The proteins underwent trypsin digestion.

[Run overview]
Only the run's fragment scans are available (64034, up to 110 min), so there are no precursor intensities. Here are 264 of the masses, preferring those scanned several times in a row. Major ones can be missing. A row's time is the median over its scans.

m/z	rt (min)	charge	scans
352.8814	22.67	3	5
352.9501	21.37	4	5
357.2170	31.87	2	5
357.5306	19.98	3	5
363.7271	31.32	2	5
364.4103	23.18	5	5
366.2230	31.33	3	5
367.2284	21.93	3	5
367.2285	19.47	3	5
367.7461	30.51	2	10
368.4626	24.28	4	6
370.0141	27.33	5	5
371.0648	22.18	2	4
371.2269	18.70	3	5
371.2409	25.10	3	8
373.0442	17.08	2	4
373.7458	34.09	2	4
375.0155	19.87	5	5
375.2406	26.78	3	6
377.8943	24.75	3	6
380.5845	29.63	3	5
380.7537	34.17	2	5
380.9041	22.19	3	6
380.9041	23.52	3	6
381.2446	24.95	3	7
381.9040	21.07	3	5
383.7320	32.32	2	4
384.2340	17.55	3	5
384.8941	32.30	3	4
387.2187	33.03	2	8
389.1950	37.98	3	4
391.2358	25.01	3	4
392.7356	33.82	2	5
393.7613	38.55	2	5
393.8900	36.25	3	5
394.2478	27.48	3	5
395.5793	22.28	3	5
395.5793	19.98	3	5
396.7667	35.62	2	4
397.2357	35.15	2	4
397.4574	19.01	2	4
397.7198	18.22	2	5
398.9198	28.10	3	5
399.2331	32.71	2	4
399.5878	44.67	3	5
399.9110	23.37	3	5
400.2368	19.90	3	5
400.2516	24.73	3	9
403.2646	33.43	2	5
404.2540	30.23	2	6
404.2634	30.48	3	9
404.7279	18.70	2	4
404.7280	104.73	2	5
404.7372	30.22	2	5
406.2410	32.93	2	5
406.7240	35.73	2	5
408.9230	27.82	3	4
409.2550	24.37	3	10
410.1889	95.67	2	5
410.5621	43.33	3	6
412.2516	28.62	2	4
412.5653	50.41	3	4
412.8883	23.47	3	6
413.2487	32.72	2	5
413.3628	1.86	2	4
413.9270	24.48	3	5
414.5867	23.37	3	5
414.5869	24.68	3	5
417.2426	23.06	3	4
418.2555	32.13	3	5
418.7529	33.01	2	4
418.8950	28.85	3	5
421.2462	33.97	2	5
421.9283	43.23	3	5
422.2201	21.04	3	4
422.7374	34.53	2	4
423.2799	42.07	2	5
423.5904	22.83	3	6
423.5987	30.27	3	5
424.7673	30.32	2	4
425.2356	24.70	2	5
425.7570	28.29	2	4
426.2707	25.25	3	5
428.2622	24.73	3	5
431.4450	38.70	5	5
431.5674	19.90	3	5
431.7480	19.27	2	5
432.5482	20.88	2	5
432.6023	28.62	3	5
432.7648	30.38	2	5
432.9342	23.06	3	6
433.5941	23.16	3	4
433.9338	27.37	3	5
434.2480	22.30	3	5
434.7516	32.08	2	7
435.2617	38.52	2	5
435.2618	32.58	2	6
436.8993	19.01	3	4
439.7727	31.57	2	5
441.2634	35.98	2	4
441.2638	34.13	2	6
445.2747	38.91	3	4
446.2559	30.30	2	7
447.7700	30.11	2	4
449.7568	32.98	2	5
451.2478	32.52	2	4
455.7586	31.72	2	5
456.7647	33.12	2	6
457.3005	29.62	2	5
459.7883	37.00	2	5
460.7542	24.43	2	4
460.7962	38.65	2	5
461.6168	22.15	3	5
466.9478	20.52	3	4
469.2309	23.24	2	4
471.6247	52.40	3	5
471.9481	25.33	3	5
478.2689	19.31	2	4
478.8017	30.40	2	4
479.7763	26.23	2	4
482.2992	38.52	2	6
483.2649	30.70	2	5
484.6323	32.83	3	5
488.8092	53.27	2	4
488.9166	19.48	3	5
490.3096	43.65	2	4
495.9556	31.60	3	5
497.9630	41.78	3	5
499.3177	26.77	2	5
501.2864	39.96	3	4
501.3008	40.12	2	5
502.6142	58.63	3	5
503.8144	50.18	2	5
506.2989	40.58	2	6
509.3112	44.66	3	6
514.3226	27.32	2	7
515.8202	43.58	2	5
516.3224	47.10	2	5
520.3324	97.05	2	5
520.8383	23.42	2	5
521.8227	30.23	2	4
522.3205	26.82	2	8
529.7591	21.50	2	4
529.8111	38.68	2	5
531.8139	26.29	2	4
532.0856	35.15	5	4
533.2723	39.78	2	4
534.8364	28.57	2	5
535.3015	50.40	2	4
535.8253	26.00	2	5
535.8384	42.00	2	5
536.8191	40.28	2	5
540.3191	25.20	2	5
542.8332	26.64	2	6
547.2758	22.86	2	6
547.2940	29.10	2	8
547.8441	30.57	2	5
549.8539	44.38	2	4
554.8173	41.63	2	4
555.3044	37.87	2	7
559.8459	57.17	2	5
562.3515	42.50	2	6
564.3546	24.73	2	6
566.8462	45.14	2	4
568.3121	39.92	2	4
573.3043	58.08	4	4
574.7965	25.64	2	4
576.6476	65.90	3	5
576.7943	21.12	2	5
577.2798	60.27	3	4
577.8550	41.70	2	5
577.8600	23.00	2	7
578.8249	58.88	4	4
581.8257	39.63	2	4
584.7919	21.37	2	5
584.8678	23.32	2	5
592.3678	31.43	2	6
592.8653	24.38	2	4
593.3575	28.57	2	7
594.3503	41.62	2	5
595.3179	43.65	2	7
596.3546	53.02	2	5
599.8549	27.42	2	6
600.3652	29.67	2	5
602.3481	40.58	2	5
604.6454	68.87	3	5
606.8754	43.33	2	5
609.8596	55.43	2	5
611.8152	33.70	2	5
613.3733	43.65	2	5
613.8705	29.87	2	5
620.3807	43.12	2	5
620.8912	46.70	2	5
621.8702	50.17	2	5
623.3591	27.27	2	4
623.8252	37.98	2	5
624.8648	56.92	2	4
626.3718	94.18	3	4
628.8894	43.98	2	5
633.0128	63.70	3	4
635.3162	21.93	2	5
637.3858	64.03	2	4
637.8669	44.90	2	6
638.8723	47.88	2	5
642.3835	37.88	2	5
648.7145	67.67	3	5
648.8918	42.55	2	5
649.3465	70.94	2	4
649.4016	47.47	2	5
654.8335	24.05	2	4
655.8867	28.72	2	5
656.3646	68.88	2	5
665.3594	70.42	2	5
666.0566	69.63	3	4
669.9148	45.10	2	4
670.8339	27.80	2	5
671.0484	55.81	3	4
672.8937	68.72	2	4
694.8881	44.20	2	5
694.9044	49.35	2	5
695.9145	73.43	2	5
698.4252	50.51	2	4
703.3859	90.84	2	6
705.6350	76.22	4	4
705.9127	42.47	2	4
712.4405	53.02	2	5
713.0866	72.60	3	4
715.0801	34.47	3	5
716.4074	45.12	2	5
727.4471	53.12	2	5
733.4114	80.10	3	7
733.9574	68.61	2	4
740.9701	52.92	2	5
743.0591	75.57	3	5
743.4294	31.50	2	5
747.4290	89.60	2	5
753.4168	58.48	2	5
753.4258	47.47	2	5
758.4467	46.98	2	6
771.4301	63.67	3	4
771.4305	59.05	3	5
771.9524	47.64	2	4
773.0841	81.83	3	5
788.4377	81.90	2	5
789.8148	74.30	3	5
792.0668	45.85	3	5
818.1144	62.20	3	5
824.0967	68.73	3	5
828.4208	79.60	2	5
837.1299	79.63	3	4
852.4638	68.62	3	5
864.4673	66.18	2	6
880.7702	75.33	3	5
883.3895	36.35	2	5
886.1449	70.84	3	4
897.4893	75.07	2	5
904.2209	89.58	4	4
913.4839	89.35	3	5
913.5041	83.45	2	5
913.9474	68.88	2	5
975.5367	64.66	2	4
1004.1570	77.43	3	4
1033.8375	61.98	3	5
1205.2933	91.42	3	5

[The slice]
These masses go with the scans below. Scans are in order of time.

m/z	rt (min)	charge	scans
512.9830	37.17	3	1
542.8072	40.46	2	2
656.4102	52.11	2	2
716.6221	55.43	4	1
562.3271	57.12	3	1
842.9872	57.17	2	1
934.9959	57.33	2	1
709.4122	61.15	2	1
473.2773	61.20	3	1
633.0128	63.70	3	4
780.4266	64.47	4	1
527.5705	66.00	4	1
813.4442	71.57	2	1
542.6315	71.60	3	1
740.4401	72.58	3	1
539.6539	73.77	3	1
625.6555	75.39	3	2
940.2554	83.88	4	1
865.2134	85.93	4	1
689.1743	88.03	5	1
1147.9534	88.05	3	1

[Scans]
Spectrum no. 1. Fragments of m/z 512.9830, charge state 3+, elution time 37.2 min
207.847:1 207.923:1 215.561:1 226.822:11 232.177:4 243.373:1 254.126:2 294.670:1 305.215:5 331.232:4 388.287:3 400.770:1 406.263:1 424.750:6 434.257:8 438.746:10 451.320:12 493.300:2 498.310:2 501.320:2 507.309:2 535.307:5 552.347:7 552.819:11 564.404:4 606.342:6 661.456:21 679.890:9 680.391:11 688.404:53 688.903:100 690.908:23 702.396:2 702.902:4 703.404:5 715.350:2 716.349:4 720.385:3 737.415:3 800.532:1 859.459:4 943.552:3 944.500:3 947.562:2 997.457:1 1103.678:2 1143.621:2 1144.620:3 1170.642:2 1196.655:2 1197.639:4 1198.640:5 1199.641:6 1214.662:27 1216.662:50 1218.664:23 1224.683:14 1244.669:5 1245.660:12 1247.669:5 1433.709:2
Top candidate: [TMTpro]-ETANRPLK[TMTpro]
Match probability: 0.99
Ion assignments:
| m/z | ion |
|---|---|
| 305.22 | intact tag |
| 331.23 | y3²⁺ |
| 400.77 | y4-NH3²⁺ |
| 406.26 | a1 |
| 434.26 | b1 |
| 438.75 | b5²⁺ |
| 451.32 | y1 |
| 507.31 | precursor-NH3³⁺ |
| 535.31 | b2 |
| 552.35 | y7²⁺ |
| 564.40 | y2 |
| 606.34 | b3 |
| 661.46 | y3 |
| 720.39 | b4 |
| 800.53 | y4-NH3 |
| 859.46 | b5-NH3 |
| 1103.68 | y7 |

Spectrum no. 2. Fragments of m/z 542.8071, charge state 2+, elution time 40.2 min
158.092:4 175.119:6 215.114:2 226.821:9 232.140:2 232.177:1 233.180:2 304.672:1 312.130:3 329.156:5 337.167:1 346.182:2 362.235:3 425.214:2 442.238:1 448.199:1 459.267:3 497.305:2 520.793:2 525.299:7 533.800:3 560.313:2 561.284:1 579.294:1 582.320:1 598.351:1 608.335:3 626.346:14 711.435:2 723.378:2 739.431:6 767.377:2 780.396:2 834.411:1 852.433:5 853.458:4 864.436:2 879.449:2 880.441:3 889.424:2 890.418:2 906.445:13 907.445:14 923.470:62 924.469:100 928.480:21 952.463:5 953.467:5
Top candidate: [TMTpro]-GYTLNGR
Match probability: 0.99
Ion assignments:
| m/z | ion |
|---|---|
| 158.09 | y1-NH3 |
| 175.12 | y1 |
| 215.11 | y2-NH3 |
| 232.14 | y2 |
| 329.16 | y3-NH3 |
| 346.18 | y3 |
| 362.24 | b1 |
| 442.24 | y4-NH3 |
| 459.27 | y4 |
| 497.31 | a2 |
| 525.30 | b2 |
| 533.80 | precursor-H2O²⁺ |
| 560.31 | y5 |
| 598.35 | a3 |
| 608.34 | b3-H2O |
| 626.35 | b3 |
| 711.44 | a4 |
| 723.38 | y6 |
| 739.43 | b4 |

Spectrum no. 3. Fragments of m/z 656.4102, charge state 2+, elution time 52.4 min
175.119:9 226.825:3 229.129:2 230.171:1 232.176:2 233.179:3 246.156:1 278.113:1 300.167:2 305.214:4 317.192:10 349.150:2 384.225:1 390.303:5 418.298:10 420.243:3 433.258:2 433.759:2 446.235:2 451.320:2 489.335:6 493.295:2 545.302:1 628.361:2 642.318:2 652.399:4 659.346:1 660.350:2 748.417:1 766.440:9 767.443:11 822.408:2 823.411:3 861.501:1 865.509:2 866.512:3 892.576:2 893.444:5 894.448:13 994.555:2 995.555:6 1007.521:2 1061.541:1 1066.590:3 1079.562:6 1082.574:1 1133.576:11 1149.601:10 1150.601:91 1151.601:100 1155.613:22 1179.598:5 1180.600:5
Top candidate: [TMTpro]-DISAGLK[TMTpro]
Match probability: 0.25
Could also be: [TMTpro]-DTAGVLK[TMTpro] (confidence 0.25); [TMTpro]-DTGIGIK[TMTpro] (confidence 0.05)
Ion assignments for the leading candidate:
| m/z | ion |
|---|---|
| 305.21 | intact tag |
| 420.24 | b1 |
| 451.32 | y1 |
| 748.42 | b5 |
| 861.50 | b6 |
| 892.58 | y6 |
Further peaks fit a co-eluting peptide: [TMTpro]-IAYNVEAAR (2+, m/z 655.87): y1 175.12, y2 246.16, y3 317.19, y4 446.24, b2 489.34, y5 545.30, b3 652.40, y6 659.35, b4 766.44, y7 822.41, b5 865.51, y8 893.44, b6 994.56

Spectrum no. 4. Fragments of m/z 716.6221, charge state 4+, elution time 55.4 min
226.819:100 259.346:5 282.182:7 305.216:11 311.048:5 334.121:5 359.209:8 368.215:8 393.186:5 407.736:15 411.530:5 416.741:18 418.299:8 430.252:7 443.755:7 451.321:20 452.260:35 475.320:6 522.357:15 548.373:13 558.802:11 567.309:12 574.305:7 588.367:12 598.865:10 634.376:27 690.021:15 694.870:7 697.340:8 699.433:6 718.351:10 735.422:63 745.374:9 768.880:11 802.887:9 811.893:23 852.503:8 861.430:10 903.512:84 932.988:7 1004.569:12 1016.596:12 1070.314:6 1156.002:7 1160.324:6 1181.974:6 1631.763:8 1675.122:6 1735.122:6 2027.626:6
Top candidate: [TMTpro]-LTDTPAIVTTDADEMSTQM[Oxidation]AK[TMTpro]
Match probability: 0.60
Could also be: [TMTpro]-LTDTPAIVTTDADEM[Oxidation]STQMAK[TMTpro] (confidence 0.30)
Ion assignments for the leading candidate:
| m/z | ion |
|---|---|
| 282.18 | int. PAI |
| 305.22 | intact tag |
| 418.30 | b1 |
| 451.32 | y1 |
| 522.36 | y2 |
| 634.38 | b3 |
| 735.42 | b4 |
| 903.51 | b6 |
| 1016.60 | b7 |

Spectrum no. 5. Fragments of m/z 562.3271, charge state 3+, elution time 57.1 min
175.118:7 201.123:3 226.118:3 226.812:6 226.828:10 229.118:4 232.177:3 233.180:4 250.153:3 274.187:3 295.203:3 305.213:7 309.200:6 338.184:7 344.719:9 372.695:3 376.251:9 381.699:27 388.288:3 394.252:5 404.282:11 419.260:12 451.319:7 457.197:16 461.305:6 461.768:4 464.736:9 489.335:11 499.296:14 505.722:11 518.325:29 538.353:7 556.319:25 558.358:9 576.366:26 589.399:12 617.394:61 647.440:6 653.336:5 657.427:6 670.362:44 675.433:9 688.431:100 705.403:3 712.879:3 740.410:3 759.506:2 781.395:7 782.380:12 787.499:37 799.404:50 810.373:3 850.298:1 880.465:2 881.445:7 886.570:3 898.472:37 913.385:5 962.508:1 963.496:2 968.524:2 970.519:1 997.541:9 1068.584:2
Top candidate: [TMTpro]-VGGVAVVENGPQVR
Match probability: 0.99
Ion assignments:
| m/z | ion |
|---|---|
| 175.12 | y1 |
| 201.12 | int. VE-CO |
| 226.12 | int. PQ |
| 229.12 | int. VE |
| 250.15 | y4²⁺ |
| 274.19 | y2 |
| 305.21 | intact tag |
| 404.28 | b1 |
| 461.31 | b2 |
| 499.30 | y4 |
| 518.33 | b3 |
| 556.32 | y5 |
| 589.40 | a4 |
| 617.39 | b4 |
| 653.34 | y6-NH3 |
| 670.36 | y6 |
| 688.43 | b5 |
| 759.51 | a6 |
| 781.40 | y7-H2O |
| 782.38 | y7-NH3 |
| 787.50 | b6 |
| 799.40 | y7 |
| 880.47 | y8-H2O |
| 881.45 | y8-NH3 |
| 886.57 | b7 |
| 898.47 | y8 |
| 997.54 | y9 |
| 1068.58 | y10 |

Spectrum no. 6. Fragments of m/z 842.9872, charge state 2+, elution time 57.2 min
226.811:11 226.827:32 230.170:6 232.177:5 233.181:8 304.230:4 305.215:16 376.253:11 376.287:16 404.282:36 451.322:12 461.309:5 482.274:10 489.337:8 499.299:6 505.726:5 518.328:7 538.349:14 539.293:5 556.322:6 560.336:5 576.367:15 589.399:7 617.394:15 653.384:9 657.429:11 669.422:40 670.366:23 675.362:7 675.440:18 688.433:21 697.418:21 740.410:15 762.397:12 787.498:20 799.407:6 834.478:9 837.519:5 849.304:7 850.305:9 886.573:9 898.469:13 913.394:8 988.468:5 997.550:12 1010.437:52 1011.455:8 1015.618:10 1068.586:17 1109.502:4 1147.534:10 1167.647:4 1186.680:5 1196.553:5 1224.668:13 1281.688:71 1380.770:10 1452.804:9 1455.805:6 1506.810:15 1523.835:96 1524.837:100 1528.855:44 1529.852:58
The same neutral mass as scan 5, in a different charge state and at about the same time. Shared peaks include scan 5's b7, y4, y5, y6, y7, y8, y9 and y10.
Top candidate: [TMTpro]-VGGVAVVENGPQVR
Match probability: 0.99
Ion assignments:
| m/z | ion |
|---|---|
| 305.22 | intact tag |
| 376.29 | a1 |
| 404.28 | b1 |
| 461.31 | b2 |
| 482.27 | y4-NH3 |
| 499.30 | y4 |
| 518.33 | b3 |
| 539.29 | y5-NH3 |
| 556.32 | y5 |
| 589.40 | a4 |
| 617.39 | b4 |
| 670.37 | y6 |
| 688.43 | b5 |
| 787.50 | b6 |
| 799.41 | y7 |
| 834.48 | precursor-NH3²⁺ |
| 886.57 | b7 |
| 898.47 | y8 |
| 997.55 | y9 |
| 1015.62 | b8 |
| 1068.59 | y10 |
| 1167.65 | y11 |
| 1186.68 | b10 |
| 1224.67 | y12 |
| 1281.69 | y13 |

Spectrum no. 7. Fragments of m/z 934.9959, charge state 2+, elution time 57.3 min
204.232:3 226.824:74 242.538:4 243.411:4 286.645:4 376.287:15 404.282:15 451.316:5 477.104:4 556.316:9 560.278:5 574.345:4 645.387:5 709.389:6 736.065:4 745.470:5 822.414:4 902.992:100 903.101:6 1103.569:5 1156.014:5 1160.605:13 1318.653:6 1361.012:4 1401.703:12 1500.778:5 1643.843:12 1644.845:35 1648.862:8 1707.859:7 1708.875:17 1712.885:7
Top candidate: [TMTpro]-VM[Oxidation]SAPQLYVGQEAR
Match probability: 0.90
Ion assignments:
| m/z | ion |
|---|---|
| 376.29 | a1 |
| 404.28 | b1 |
| 560.28 | y5 |
| 645.39 | b4-CH4SO |
| 709.39 | b4 |
| 822.41 | y7 |
| 902.99 | precursor-CH4SO²⁺ |
| 1160.61 | y10 |
| 1401.70 | y13-CH4SO |

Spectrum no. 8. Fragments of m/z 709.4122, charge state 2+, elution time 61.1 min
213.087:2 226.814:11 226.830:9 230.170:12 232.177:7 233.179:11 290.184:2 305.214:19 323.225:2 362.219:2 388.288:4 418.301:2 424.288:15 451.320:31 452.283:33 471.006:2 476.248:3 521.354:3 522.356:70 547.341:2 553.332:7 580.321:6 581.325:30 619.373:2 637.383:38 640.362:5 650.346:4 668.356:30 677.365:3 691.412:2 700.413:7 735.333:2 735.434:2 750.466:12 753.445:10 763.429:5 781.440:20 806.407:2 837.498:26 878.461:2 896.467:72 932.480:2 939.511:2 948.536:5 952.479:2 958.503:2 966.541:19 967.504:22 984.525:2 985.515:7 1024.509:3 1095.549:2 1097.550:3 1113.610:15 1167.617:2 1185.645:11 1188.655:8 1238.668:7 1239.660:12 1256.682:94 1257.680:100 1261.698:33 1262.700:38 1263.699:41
Top candidate: [TMTpro]-FESIDAK[TMTpro]
Match probability: 0.99
Ion assignments:
| m/z | ion |
|---|---|
| 305.21 | intact tag |
| 424.29 | a1 |
| 451.32 | y1 |
| 452.28 | b1 |
| 522.36 | y2 |
| 553.33 | a2 |
| 581.33 | b2 |
| 619.37 | y3-H2O |
| 637.38 | y3 |
| 640.36 | a3 |
| 650.35 | b3-H2O |
| 668.36 | b3 |
| 700.41 | precursor-H2O²⁺ |
| 750.47 | y4 |
| 753.45 | a4 |
| 763.43 | b4-H2O |
| 781.44 | b4 |
| 837.50 | y5 |
| 878.46 | b5-H2O |
| 896.47 | b5 |
| 939.51 | a6 |
| 948.54 | y6-H2O |
| 966.54 | y6 |
| 967.50 | b6 |

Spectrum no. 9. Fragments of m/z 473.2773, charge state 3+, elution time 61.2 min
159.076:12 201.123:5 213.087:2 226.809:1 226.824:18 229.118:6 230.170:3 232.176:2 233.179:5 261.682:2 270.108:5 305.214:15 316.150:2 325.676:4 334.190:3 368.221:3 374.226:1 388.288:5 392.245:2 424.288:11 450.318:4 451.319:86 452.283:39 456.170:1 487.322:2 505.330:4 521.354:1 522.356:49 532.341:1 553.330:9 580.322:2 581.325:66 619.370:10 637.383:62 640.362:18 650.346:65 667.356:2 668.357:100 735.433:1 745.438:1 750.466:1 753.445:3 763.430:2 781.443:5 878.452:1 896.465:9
The same neutral mass as scan 8, in a different charge state and at about the same time. Shared peaks include that scan's b2, b3, b4, b5, y1, y2, y3 and y4.
Top candidate: [TMTpro]-FESIDAK[TMTpro]
Match probability: 0.99
Ion assignments:
| m/z | ion |
|---|---|
| 201.12 | int. SI |
| 229.12 | int. ID |
| 261.68 | y2²⁺ |
| 305.21 | intact tag |
| 316.15 | int. SID |
| 424.29 | a1 |
| 451.32 | y1 |
| 452.28 | b1 |
| 505.33 | y2-NH3 |
| 522.36 | y2 |
| 553.33 | a2 |
| 581.33 | b2 |
| 619.37 | y3-H2O |
| 637.38 | y3 |
| 640.36 | a3 |
| 650.35 | b3-H2O |
| 668.36 | b3 |
| 750.47 | y4 |
| 753.45 | a4 |
| 763.43 | b4-H2O |
| 781.44 | b4 |
| 878.45 | b5-H2O |
| 896.47 | b5 |

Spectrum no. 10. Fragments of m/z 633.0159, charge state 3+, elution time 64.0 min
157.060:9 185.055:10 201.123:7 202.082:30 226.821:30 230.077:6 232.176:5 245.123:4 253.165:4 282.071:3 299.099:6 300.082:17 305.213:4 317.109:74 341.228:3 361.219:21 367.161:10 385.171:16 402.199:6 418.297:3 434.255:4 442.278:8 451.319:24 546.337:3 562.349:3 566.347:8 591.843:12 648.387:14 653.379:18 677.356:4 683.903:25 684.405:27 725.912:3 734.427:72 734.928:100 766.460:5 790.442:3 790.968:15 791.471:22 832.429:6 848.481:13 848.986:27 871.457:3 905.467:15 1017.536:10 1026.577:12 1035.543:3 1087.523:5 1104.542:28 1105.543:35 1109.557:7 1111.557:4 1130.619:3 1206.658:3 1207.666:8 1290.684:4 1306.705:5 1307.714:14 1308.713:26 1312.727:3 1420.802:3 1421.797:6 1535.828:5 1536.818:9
Top candidate: SNDITALRPYLSDK[TMTpro]
Match probability: 0.99
Ion assignments:
| m/z | ion |
|---|---|
| 185.06 | b2-NH3 |
| 201.12 | int. LS |
| 202.08 | b2 |
| 230.08 | int. ND |
| 299.10 | b3-H2O |
| 300.08 | b3-NH3 |
| 305.21 | intact tag |
| 317.11 | b3 |
| 341.23 | int. ALR |
| 442.28 | int. TALR |
| 451.32 | y1 |
| 566.35 | y2 |
| 591.84 | y7²⁺ |
| 648.39 | y8²⁺ |
| 653.38 | y3 |
| 683.90 | y9²⁺ |
| 684.41 | y9²⁺ M+1 |
| 725.91 | y10-NH3²⁺ |
| 734.43 | y10²⁺ |
| 734.93 | y10²⁺ M+1 |
| 766.46 | y4 |
| 790.97 | y11²⁺ |
| 791.47 | y11²⁺ M+1 |
| 848.48 | y12²⁺ |
| 848.99 | y12²⁺ M+1 |
| 871.46 | b8 |
| 1026.58 | y6 |

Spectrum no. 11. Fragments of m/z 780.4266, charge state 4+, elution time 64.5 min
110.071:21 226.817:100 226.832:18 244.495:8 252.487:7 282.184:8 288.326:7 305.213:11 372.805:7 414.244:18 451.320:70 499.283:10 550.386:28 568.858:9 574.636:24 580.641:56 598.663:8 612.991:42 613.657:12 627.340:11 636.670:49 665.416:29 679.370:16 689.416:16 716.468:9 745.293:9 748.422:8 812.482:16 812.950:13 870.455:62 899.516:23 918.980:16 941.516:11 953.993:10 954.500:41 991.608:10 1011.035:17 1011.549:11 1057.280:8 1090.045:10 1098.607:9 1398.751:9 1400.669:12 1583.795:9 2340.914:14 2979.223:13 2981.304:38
Top candidate: [TMTpro]-VK[TMTpro]YHTEEEDPALAQSFDVK[TMTpro]
Match probability: 0.99
Ion assignments:
| m/z | ion |
|---|---|
| 110.07 | imm H |
| 305.21 | intact tag |
| 451.32 | y1 |
| 499.28 | b7³⁺ |
| 550.39 | y2 |
| 568.86 | b4²⁺ |
| 580.64 | b9³⁺ |
| 612.99 | b10³⁺ |
| 636.67 | b11³⁺ |
| 665.42 | y3 |
| 748.42 | b7²⁺ |
| 812.48 | y4 |
| 812.95 | b8²⁺ |
| 870.46 | b9²⁺ |
| 899.52 | y5 |
| 918.98 | b10²⁺ |
| 954.50 | b11²⁺ |
| 1011.04 | b12²⁺ |
| 1098.61 | y7 |

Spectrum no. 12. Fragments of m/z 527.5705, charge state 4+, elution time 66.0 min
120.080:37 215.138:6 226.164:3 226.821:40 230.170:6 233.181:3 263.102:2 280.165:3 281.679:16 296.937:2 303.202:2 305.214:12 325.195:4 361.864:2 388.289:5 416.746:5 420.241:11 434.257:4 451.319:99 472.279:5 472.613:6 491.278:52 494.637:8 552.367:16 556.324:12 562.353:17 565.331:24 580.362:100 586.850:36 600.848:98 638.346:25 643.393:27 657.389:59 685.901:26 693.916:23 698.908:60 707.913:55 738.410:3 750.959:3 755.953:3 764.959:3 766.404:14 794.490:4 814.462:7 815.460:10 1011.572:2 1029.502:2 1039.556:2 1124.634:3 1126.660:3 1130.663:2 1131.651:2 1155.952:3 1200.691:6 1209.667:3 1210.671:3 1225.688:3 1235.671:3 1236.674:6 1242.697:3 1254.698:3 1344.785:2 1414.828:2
Top candidate: [TMTpro]-EIERPVTALTIEK[TMTpro]
Match probability: 0.99
Ion assignments:
| m/z | ion |
|---|---|
| 215.14 | int. LT |
| 226.16 | y1²⁺ |
| 281.68 | y2-H2O²⁺ |
| 305.21 | intact tag |
| 416.75 | b4²⁺ |
| 434.26 | b1 |
| 451.32 | y1 |
| 556.32 | b7-H2O²⁺ |
| 562.35 | y2-H2O |
| 565.33 | b7²⁺ |
| 580.36 | y2 |
| 600.85 | b8²⁺ |
| 657.39 | b9²⁺ |
| 698.91 | b10-H2O²⁺ |
| 707.91 | b10²⁺ |
| 794.49 | y4 |
| 815.46 | b4-NH3 |
| 1011.57 | b6-NH3 |
| 1200.69 | b8 |
| 1414.83 | b10 |

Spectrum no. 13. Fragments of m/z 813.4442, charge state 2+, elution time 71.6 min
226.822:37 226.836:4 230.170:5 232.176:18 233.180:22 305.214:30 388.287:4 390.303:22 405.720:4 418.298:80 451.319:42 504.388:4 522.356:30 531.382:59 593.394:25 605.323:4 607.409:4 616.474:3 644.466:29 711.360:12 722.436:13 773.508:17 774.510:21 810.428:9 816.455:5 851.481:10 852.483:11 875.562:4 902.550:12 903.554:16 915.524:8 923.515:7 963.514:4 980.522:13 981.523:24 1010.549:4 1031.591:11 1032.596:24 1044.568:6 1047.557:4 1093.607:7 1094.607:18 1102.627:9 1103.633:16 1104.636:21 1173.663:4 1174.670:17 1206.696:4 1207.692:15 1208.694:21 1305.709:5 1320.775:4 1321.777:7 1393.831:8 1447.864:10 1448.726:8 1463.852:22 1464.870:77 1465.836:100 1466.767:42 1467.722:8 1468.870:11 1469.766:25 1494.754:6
Top candidate: [TMTpro]-GGYEVLSQALER
Match probability: 0.90
Ion assignments:
| m/z | ion |
|---|---|
| 305.21 | intact tag |
| 711.36 | b4 |
| 810.43 | b5 |
| 816.46 | y7 |
| 915.52 | y8 |
| 923.52 | b6 |
| 1010.55 | b7 |
| 1044.57 | y9 |
| 1305.71 | b10-NH3 |
Further peaks fit a co-eluting peptide: [TMTpro]-LLIEEEAAK[TMTpro] (2+, m/z 812.49): y1 451.32, y2 522.36, b2 531.38, y3 593.39, b3 644.47, y4 722.44, b4 773.51, y5 851.48, b5 902.55, y6 980.52, b6 1031.59, y7 1093.61, b7 1102.63, b8 1173.66

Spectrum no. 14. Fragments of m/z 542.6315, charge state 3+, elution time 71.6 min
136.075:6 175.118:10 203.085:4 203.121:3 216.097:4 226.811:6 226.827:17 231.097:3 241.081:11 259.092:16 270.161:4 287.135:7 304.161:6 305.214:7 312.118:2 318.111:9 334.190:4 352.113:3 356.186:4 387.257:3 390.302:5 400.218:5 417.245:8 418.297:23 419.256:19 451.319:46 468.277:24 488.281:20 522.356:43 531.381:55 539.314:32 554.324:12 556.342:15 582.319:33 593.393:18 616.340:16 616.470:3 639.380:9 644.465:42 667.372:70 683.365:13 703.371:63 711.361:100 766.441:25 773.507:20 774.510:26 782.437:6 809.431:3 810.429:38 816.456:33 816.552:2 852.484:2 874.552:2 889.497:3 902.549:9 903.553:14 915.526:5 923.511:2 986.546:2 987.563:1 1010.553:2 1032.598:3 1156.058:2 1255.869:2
Same neutral mass as scan 13, in a different charge state and at about the same time. Recurring here: scan 13's b4, b5, b6, b7, y7 and y8.
Top candidate: [TMTpro]-GGYEVLSQALER
Match probability: 0.99
Ion assignments:
| m/z | ion |
|---|---|
| 136.08 | imm Y |
| 175.12 | y1 |
| 287.14 | y2-NH3 |
| 304.16 | y2 |
| 305.21 | intact tag |
| 400.22 | y3-NH3 |
| 417.25 | y3 |
| 419.26 | b2 |
| 488.28 | y4 |
| 554.32 | a3 |
| 582.32 | b3 |
| 616.34 | y5 |
| 683.37 | a4 |
| 703.37 | y6 |
| 711.36 | b4 |
| 782.44 | a5 |
| 810.43 | b5 |
| 816.46 | y7 |
| 915.53 | y8 |
| 923.51 | b6 |
| 1010.55 | b7 |
Further peaks fit a co-eluting peptide: [TMTpro]-LLIEEEAAK[TMTpro] (3+, m/z 542.00): y1 451.32, y2 522.36, b2 531.38, y3 593.39, b3 644.47, b4 773.51, b5 902.55

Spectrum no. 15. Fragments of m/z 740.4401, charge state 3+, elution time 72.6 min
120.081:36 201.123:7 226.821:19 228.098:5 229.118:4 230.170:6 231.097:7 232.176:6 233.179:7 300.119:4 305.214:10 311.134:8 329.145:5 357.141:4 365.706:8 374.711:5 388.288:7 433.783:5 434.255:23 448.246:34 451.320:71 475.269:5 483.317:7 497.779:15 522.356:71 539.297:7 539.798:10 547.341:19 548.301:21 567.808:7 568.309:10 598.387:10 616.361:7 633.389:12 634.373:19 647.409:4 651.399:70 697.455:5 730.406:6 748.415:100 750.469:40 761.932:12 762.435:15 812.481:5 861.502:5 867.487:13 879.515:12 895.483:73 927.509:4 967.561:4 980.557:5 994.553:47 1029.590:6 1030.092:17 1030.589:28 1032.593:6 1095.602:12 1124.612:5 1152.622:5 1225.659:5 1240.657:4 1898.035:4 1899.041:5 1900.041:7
Top candidate: [TMTpro]-EK[TMTpro]VVLDDDVFK[TMTpro]
Match probability: 0.99
Ion assignments:
| m/z | ion |
|---|---|
| 120.08 | imm F |
| 305.21 | intact tag |
| 433.78 | b2²⁺ |
| 434.26 | b1 |
| 451.32 | y1 |
| 483.32 | b3²⁺ |
| 598.39 | y2 |
| 697.46 | y3 |
| 761.93 | b8²⁺ |
| 762.44 | b8²⁺ M+1 |
| 812.48 | y4 |
| 927.51 | y5 |
Further peaks fit a co-eluting peptide: [TMTpro]-ELSNFVTGSTEVEAK[TMTpro] (3+, m/z 740.41): y2 522.36, b2 547.34, b3 634.37, y3 651.40, b4 748.42, y4 750.47, y5 879.52, b5 895.48, y6 980.56, b6 994.55, b7 1095.60, y8 1124.61, b8 1152.62, y9 1225.66

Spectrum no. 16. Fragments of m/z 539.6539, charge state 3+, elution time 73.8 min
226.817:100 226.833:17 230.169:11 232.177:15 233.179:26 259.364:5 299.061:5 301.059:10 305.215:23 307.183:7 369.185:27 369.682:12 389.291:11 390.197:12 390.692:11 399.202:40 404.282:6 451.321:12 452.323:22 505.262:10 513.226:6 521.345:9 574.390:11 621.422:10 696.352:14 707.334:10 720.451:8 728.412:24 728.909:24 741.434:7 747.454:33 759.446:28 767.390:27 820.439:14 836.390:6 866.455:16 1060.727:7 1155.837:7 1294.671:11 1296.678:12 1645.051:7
Top candidate: unassigned

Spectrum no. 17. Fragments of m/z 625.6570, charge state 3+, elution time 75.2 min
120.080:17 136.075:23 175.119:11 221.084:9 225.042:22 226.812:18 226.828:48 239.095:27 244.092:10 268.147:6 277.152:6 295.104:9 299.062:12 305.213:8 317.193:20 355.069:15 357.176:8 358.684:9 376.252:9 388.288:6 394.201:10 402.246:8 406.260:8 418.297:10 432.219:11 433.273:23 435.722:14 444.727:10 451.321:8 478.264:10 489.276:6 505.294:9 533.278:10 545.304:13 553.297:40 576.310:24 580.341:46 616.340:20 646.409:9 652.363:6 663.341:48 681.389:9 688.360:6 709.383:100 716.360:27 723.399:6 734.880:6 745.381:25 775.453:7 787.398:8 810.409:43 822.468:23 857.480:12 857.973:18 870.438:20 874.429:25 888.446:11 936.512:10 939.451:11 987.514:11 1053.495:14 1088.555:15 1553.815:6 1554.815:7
Top candidate: [TMTpro]-TM[Oxidation]YATLEEAIDAAR
Match probability: 0.99
Ion assignments:
| m/z | ion |
|---|---|
| 136.08 | imm Y |
| 175.12 | y1 |
| 305.21 | intact tag |
| 317.19 | y3 |
| 406.26 | b1 |
| 432.22 | y4 |
| 545.30 | y5 |
| 553.30 | b2 |
| 616.34 | y6 |
| 652.36 | b3-CH4SO |
| 688.36 | a3 |
| 716.36 | b3 |
| 723.40 | b4-CH4SO |
| 745.38 | y7 |
| 787.40 | b4 |
| 870.44 | b5-H2O |
| 874.43 | y8 |
| 888.45 | b5 |
| 987.51 | y9 |
| 1088.56 | y10 |

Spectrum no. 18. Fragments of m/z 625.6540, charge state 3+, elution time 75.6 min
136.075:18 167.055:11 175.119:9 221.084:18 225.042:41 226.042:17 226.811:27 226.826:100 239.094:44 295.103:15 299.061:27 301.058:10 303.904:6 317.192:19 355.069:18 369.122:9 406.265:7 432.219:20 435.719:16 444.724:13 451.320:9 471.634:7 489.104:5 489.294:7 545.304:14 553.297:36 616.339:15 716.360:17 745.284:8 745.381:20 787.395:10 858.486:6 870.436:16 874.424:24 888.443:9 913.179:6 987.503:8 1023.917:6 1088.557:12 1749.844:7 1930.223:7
Same precursor as scan 17 and at about the same time. Shared peaks include that scan's y3, y4, y5, y6, y7, y8, y9 and y10.
Top candidate: [TMTpro]-TM[Oxidation]YATLEEAIDAAR
Match probability: 0.99
Ion assignments:
| m/z | ion |
|---|---|
| 136.08 | imm Y |
| 175.12 | y1 |
| 317.19 | y3 |
| 406.27 | b1 |
| 432.22 | y4 |
| 489.29 | b2-CH4SO |
| 545.30 | y5 |
| 553.30 | b2 |
| 616.34 | y6 |
| 716.36 | b3 |
| 745.38 | y7 |
| 787.40 | b4 |
| 870.44 | b5-H2O |
| 874.42 | y8 |
| 888.44 | b5 |
| 987.50 | y9 |
| 1088.56 | y10 |

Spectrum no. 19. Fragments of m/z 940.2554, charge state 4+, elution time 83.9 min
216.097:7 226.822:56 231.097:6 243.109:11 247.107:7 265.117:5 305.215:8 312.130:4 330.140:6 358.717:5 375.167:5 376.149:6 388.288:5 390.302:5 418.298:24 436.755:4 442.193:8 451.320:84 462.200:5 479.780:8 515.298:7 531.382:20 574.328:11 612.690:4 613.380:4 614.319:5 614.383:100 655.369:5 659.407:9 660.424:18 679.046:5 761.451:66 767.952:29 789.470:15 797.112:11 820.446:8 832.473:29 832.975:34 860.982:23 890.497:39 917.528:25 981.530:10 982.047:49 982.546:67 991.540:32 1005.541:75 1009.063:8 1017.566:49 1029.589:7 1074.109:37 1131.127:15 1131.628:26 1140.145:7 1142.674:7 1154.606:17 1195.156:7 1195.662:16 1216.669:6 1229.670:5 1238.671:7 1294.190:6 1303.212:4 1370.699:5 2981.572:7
Top candidate: [TMTpro]-LIEETDPK[TMTpro]EGLEALNQSQYTEFYK[TMTpro]
Match probability: 0.99
Ion assignments:
| m/z | ion |
|---|---|
| 216.10 | int. QS |
| 231.10 | int. ET |
| 243.11 | int. NQ |
| 247.11 | int. YT-H2O |
| 265.12 | int. YT |
| 305.22 | intact tag |
| 312.13 | int. NQS-H2O |
| 330.14 | int. NQS |
| 390.30 | a1 |
| 418.30 | b1 |
| 451.32 | y1 |
| 531.38 | b2 |
| 614.38 | y2 |
| 659.41 | int. PK[TMTpro]E |
| 660.42 | b3 |
| 761.45 | y3 |
| 767.95 | b8²⁺ |
| 789.47 | b4 |
| 832.47 | b9²⁺ |
| 832.98 | b9²⁺ M+1 |
| 860.98 | b10²⁺ |
| 890.50 | y4 |
| 917.53 | b11²⁺ |
| 982.05 | b12²⁺ |
| 982.55 | b12²⁺ M+1 |
| 991.54 | y5 |
| 1005.54 | b6 |
| 1017.57 | b13²⁺ |
| 1074.11 | b14²⁺ |
| 1131.13 | b15²⁺ |
| 1131.63 | b15²⁺ M+1 |
| 1154.61 | y6 |
| 1195.16 | b16²⁺ |
| 1195.66 | b16²⁺ M+1 |
| 1229.67 | b17-H2O²⁺ |
| 1238.67 | b17²⁺ |
| 1294.19 | b18-NH3²⁺ |

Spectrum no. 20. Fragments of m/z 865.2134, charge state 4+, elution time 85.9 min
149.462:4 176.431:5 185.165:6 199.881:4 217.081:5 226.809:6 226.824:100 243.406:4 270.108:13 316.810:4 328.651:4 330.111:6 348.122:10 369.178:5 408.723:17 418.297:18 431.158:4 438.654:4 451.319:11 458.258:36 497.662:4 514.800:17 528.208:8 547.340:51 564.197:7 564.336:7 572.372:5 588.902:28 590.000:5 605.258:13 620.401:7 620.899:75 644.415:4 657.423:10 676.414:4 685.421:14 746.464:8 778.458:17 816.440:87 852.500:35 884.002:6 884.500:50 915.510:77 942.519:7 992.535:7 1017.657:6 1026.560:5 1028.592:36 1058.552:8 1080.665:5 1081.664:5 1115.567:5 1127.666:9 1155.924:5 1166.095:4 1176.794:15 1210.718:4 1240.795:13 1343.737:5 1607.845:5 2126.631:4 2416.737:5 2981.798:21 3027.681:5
Top candidate: [TMTpro]-IEPGDVLVTDMTDPDWEPIM[Oxidation]K[TMTpro]K[TMTpro]
Match probability: 0.99
Ion assignments:
| m/z | ion |
|---|---|
| 217.08 | int. TD |
| 270.11 | int. PGD |
| 330.11 | int. TDM-H2O |
| 348.12 | int. TDM |
| 369.18 | int. PGDV |
| 418.30 | b1 |
| 431.16 | int. DWE |
| 451.32 | y1 |
| 528.21 | int. PDWE |
| 547.34 | b2 |
| 572.37 | y4²⁺ |
| 588.90 | y5-CH4SO²⁺ |
| 590.00 | y9³⁺ |
| 620.90 | y5²⁺ |
| 676.41 | y6-H2O²⁺ |
| 685.42 | y6²⁺ |
| 746.46 | y7-CH4SO²⁺ |
| 778.46 | y7²⁺ |
| 816.44 | b5 |
| 852.50 | y9-CH4SO²⁺ |
| 884.50 | y9²⁺ |
| 915.51 | b6 |
| 992.54 | y11²⁺ |
| 1028.59 | b7 |
| 1115.57 | y13²⁺ |
| 1127.67 | b8 |
| 1166.10 | y14²⁺ |
| 1176.79 | y5-CH4SO |
| 1240.80 | y5 |
| 1343.74 | b10 |

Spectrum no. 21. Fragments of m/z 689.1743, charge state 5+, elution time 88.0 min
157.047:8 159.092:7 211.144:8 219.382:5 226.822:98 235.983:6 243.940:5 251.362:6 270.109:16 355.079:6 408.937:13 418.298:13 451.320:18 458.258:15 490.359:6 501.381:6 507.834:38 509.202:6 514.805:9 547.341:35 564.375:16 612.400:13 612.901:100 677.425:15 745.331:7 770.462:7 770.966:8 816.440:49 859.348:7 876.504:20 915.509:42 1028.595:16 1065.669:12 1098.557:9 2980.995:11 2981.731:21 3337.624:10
Relative to scan 20, this peptide measures about 15.99 Da lighter. Shared peaks include scan 20's b1, b2, b5, b6, b7 and y1. Moved by the same mass, divided by the ion's charge: that scan's y4²⁺ to 564.38, y5²⁺ to 612.90, y6²⁺ to 677.43, y7²⁺ to 770.46, y9²⁺ to 876.50.
Top candidate: [TMTpro]-IEPGDVLVTDMTDPDWEPIMK[TMTpro]K[TMTpro]
Match probability: 0.99
Ion assignments:
| m/z | ion |
|---|---|
| 159.09 | imm W |
| 211.14 | int. PI |
| 270.11 | int. PGD |
| 408.94 | y5³⁺ |
| 418.30 | b1 |
| 451.32 | y1 |
| 507.83 | y3²⁺ |
| 547.34 | b2 |
| 564.38 | y4²⁺ |
| 612.90 | y5²⁺ |
| 677.43 | y6²⁺ |
| 770.46 | y7²⁺ |
| 770.97 | y7²⁺ M+1 |
| 816.44 | b5 |
| 876.50 | y9²⁺ |
| 915.51 | b6 |
| 1028.60 | b7 |

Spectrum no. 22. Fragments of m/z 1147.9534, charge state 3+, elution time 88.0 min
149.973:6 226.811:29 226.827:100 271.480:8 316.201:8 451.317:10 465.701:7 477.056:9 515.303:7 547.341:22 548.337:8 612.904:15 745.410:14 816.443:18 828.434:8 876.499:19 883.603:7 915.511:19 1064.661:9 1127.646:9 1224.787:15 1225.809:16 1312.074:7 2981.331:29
Same neutral mass as scan 21, in a different charge state and at about the same time. Recurring here: scan 21's b2, b5, b6, y1, y5²⁺ and y9²⁺.
Top candidate: [TMTpro]-IEPGDVLVTDMTDPDWEPIMK[TMTpro]K[TMTpro]
Match probability: 0.90
Ion assignments:
| m/z | ion |
|---|---|
| 451.32 | y1 |
| 547.34 | b2 |
| 612.90 | y5²⁺ |
| 816.44 | b5 |
| 876.50 | y9²⁺ |
| 915.51 | b6 |
| 1127.65 | b8 |
| 1224.79 | y5 |

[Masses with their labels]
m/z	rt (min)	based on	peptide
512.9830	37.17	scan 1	[TMTpro]-ETANRPLK[TMTpro]
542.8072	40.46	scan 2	[TMTpro]-GYTLNGR
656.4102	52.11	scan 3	[TMTpro]-DISAGLK[TMTpro] (only a guess)
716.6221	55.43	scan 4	[TMTpro]-LTDTPAIVTTDADEMSTQM[Oxidation]AK[TMTpro] (site uncertain)
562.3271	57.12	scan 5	[TMTpro]-VGGVAVVENGPQVR
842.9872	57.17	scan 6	[TMTpro]-VGGVAVVENGPQVR
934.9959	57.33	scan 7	[TMTpro]-VM[Oxidation]SAPQLYVGQEAR
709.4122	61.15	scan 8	[TMTpro]-FESIDAK[TMTpro]
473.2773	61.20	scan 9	[TMTpro]-FESIDAK[TMTpro]
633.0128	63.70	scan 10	SNDITALRPYLSDK[TMTpro]
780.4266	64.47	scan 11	[TMTpro]-VK[TMTpro]YHTEEEDPALAQSFDVK[TMTpro]
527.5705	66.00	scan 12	[TMTpro]-EIERPVTALTIEK[TMTpro]
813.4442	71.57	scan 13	[TMTpro]-GGYEVLSQALER
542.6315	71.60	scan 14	[TMTpro]-GGYEVLSQALER
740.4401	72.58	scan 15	[TMTpro]-EK[TMTpro]VVLDDDVFK[TMTpro]
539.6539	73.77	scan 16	unknown
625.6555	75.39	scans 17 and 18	[TMTpro]-TM[Oxidation]YATLEEAIDAAR
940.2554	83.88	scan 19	[TMTpro]-LIEETDPK[TMTpro]EGLEALNQSQYTEFYK[TMTpro]
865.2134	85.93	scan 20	[TMTpro]-IEPGDVLVTDMTDPDWEPIM[Oxidation]K[TMTpro]K[TMTpro]
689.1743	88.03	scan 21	[TMTpro]-IEPGDVLVTDMTDPDWEPIMK[TMTpro]K[TMTpro]
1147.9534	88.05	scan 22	[TMTpro]-IEPGDVLVTDMTDPDWEPIMK[TMTpro]K[TMTpro]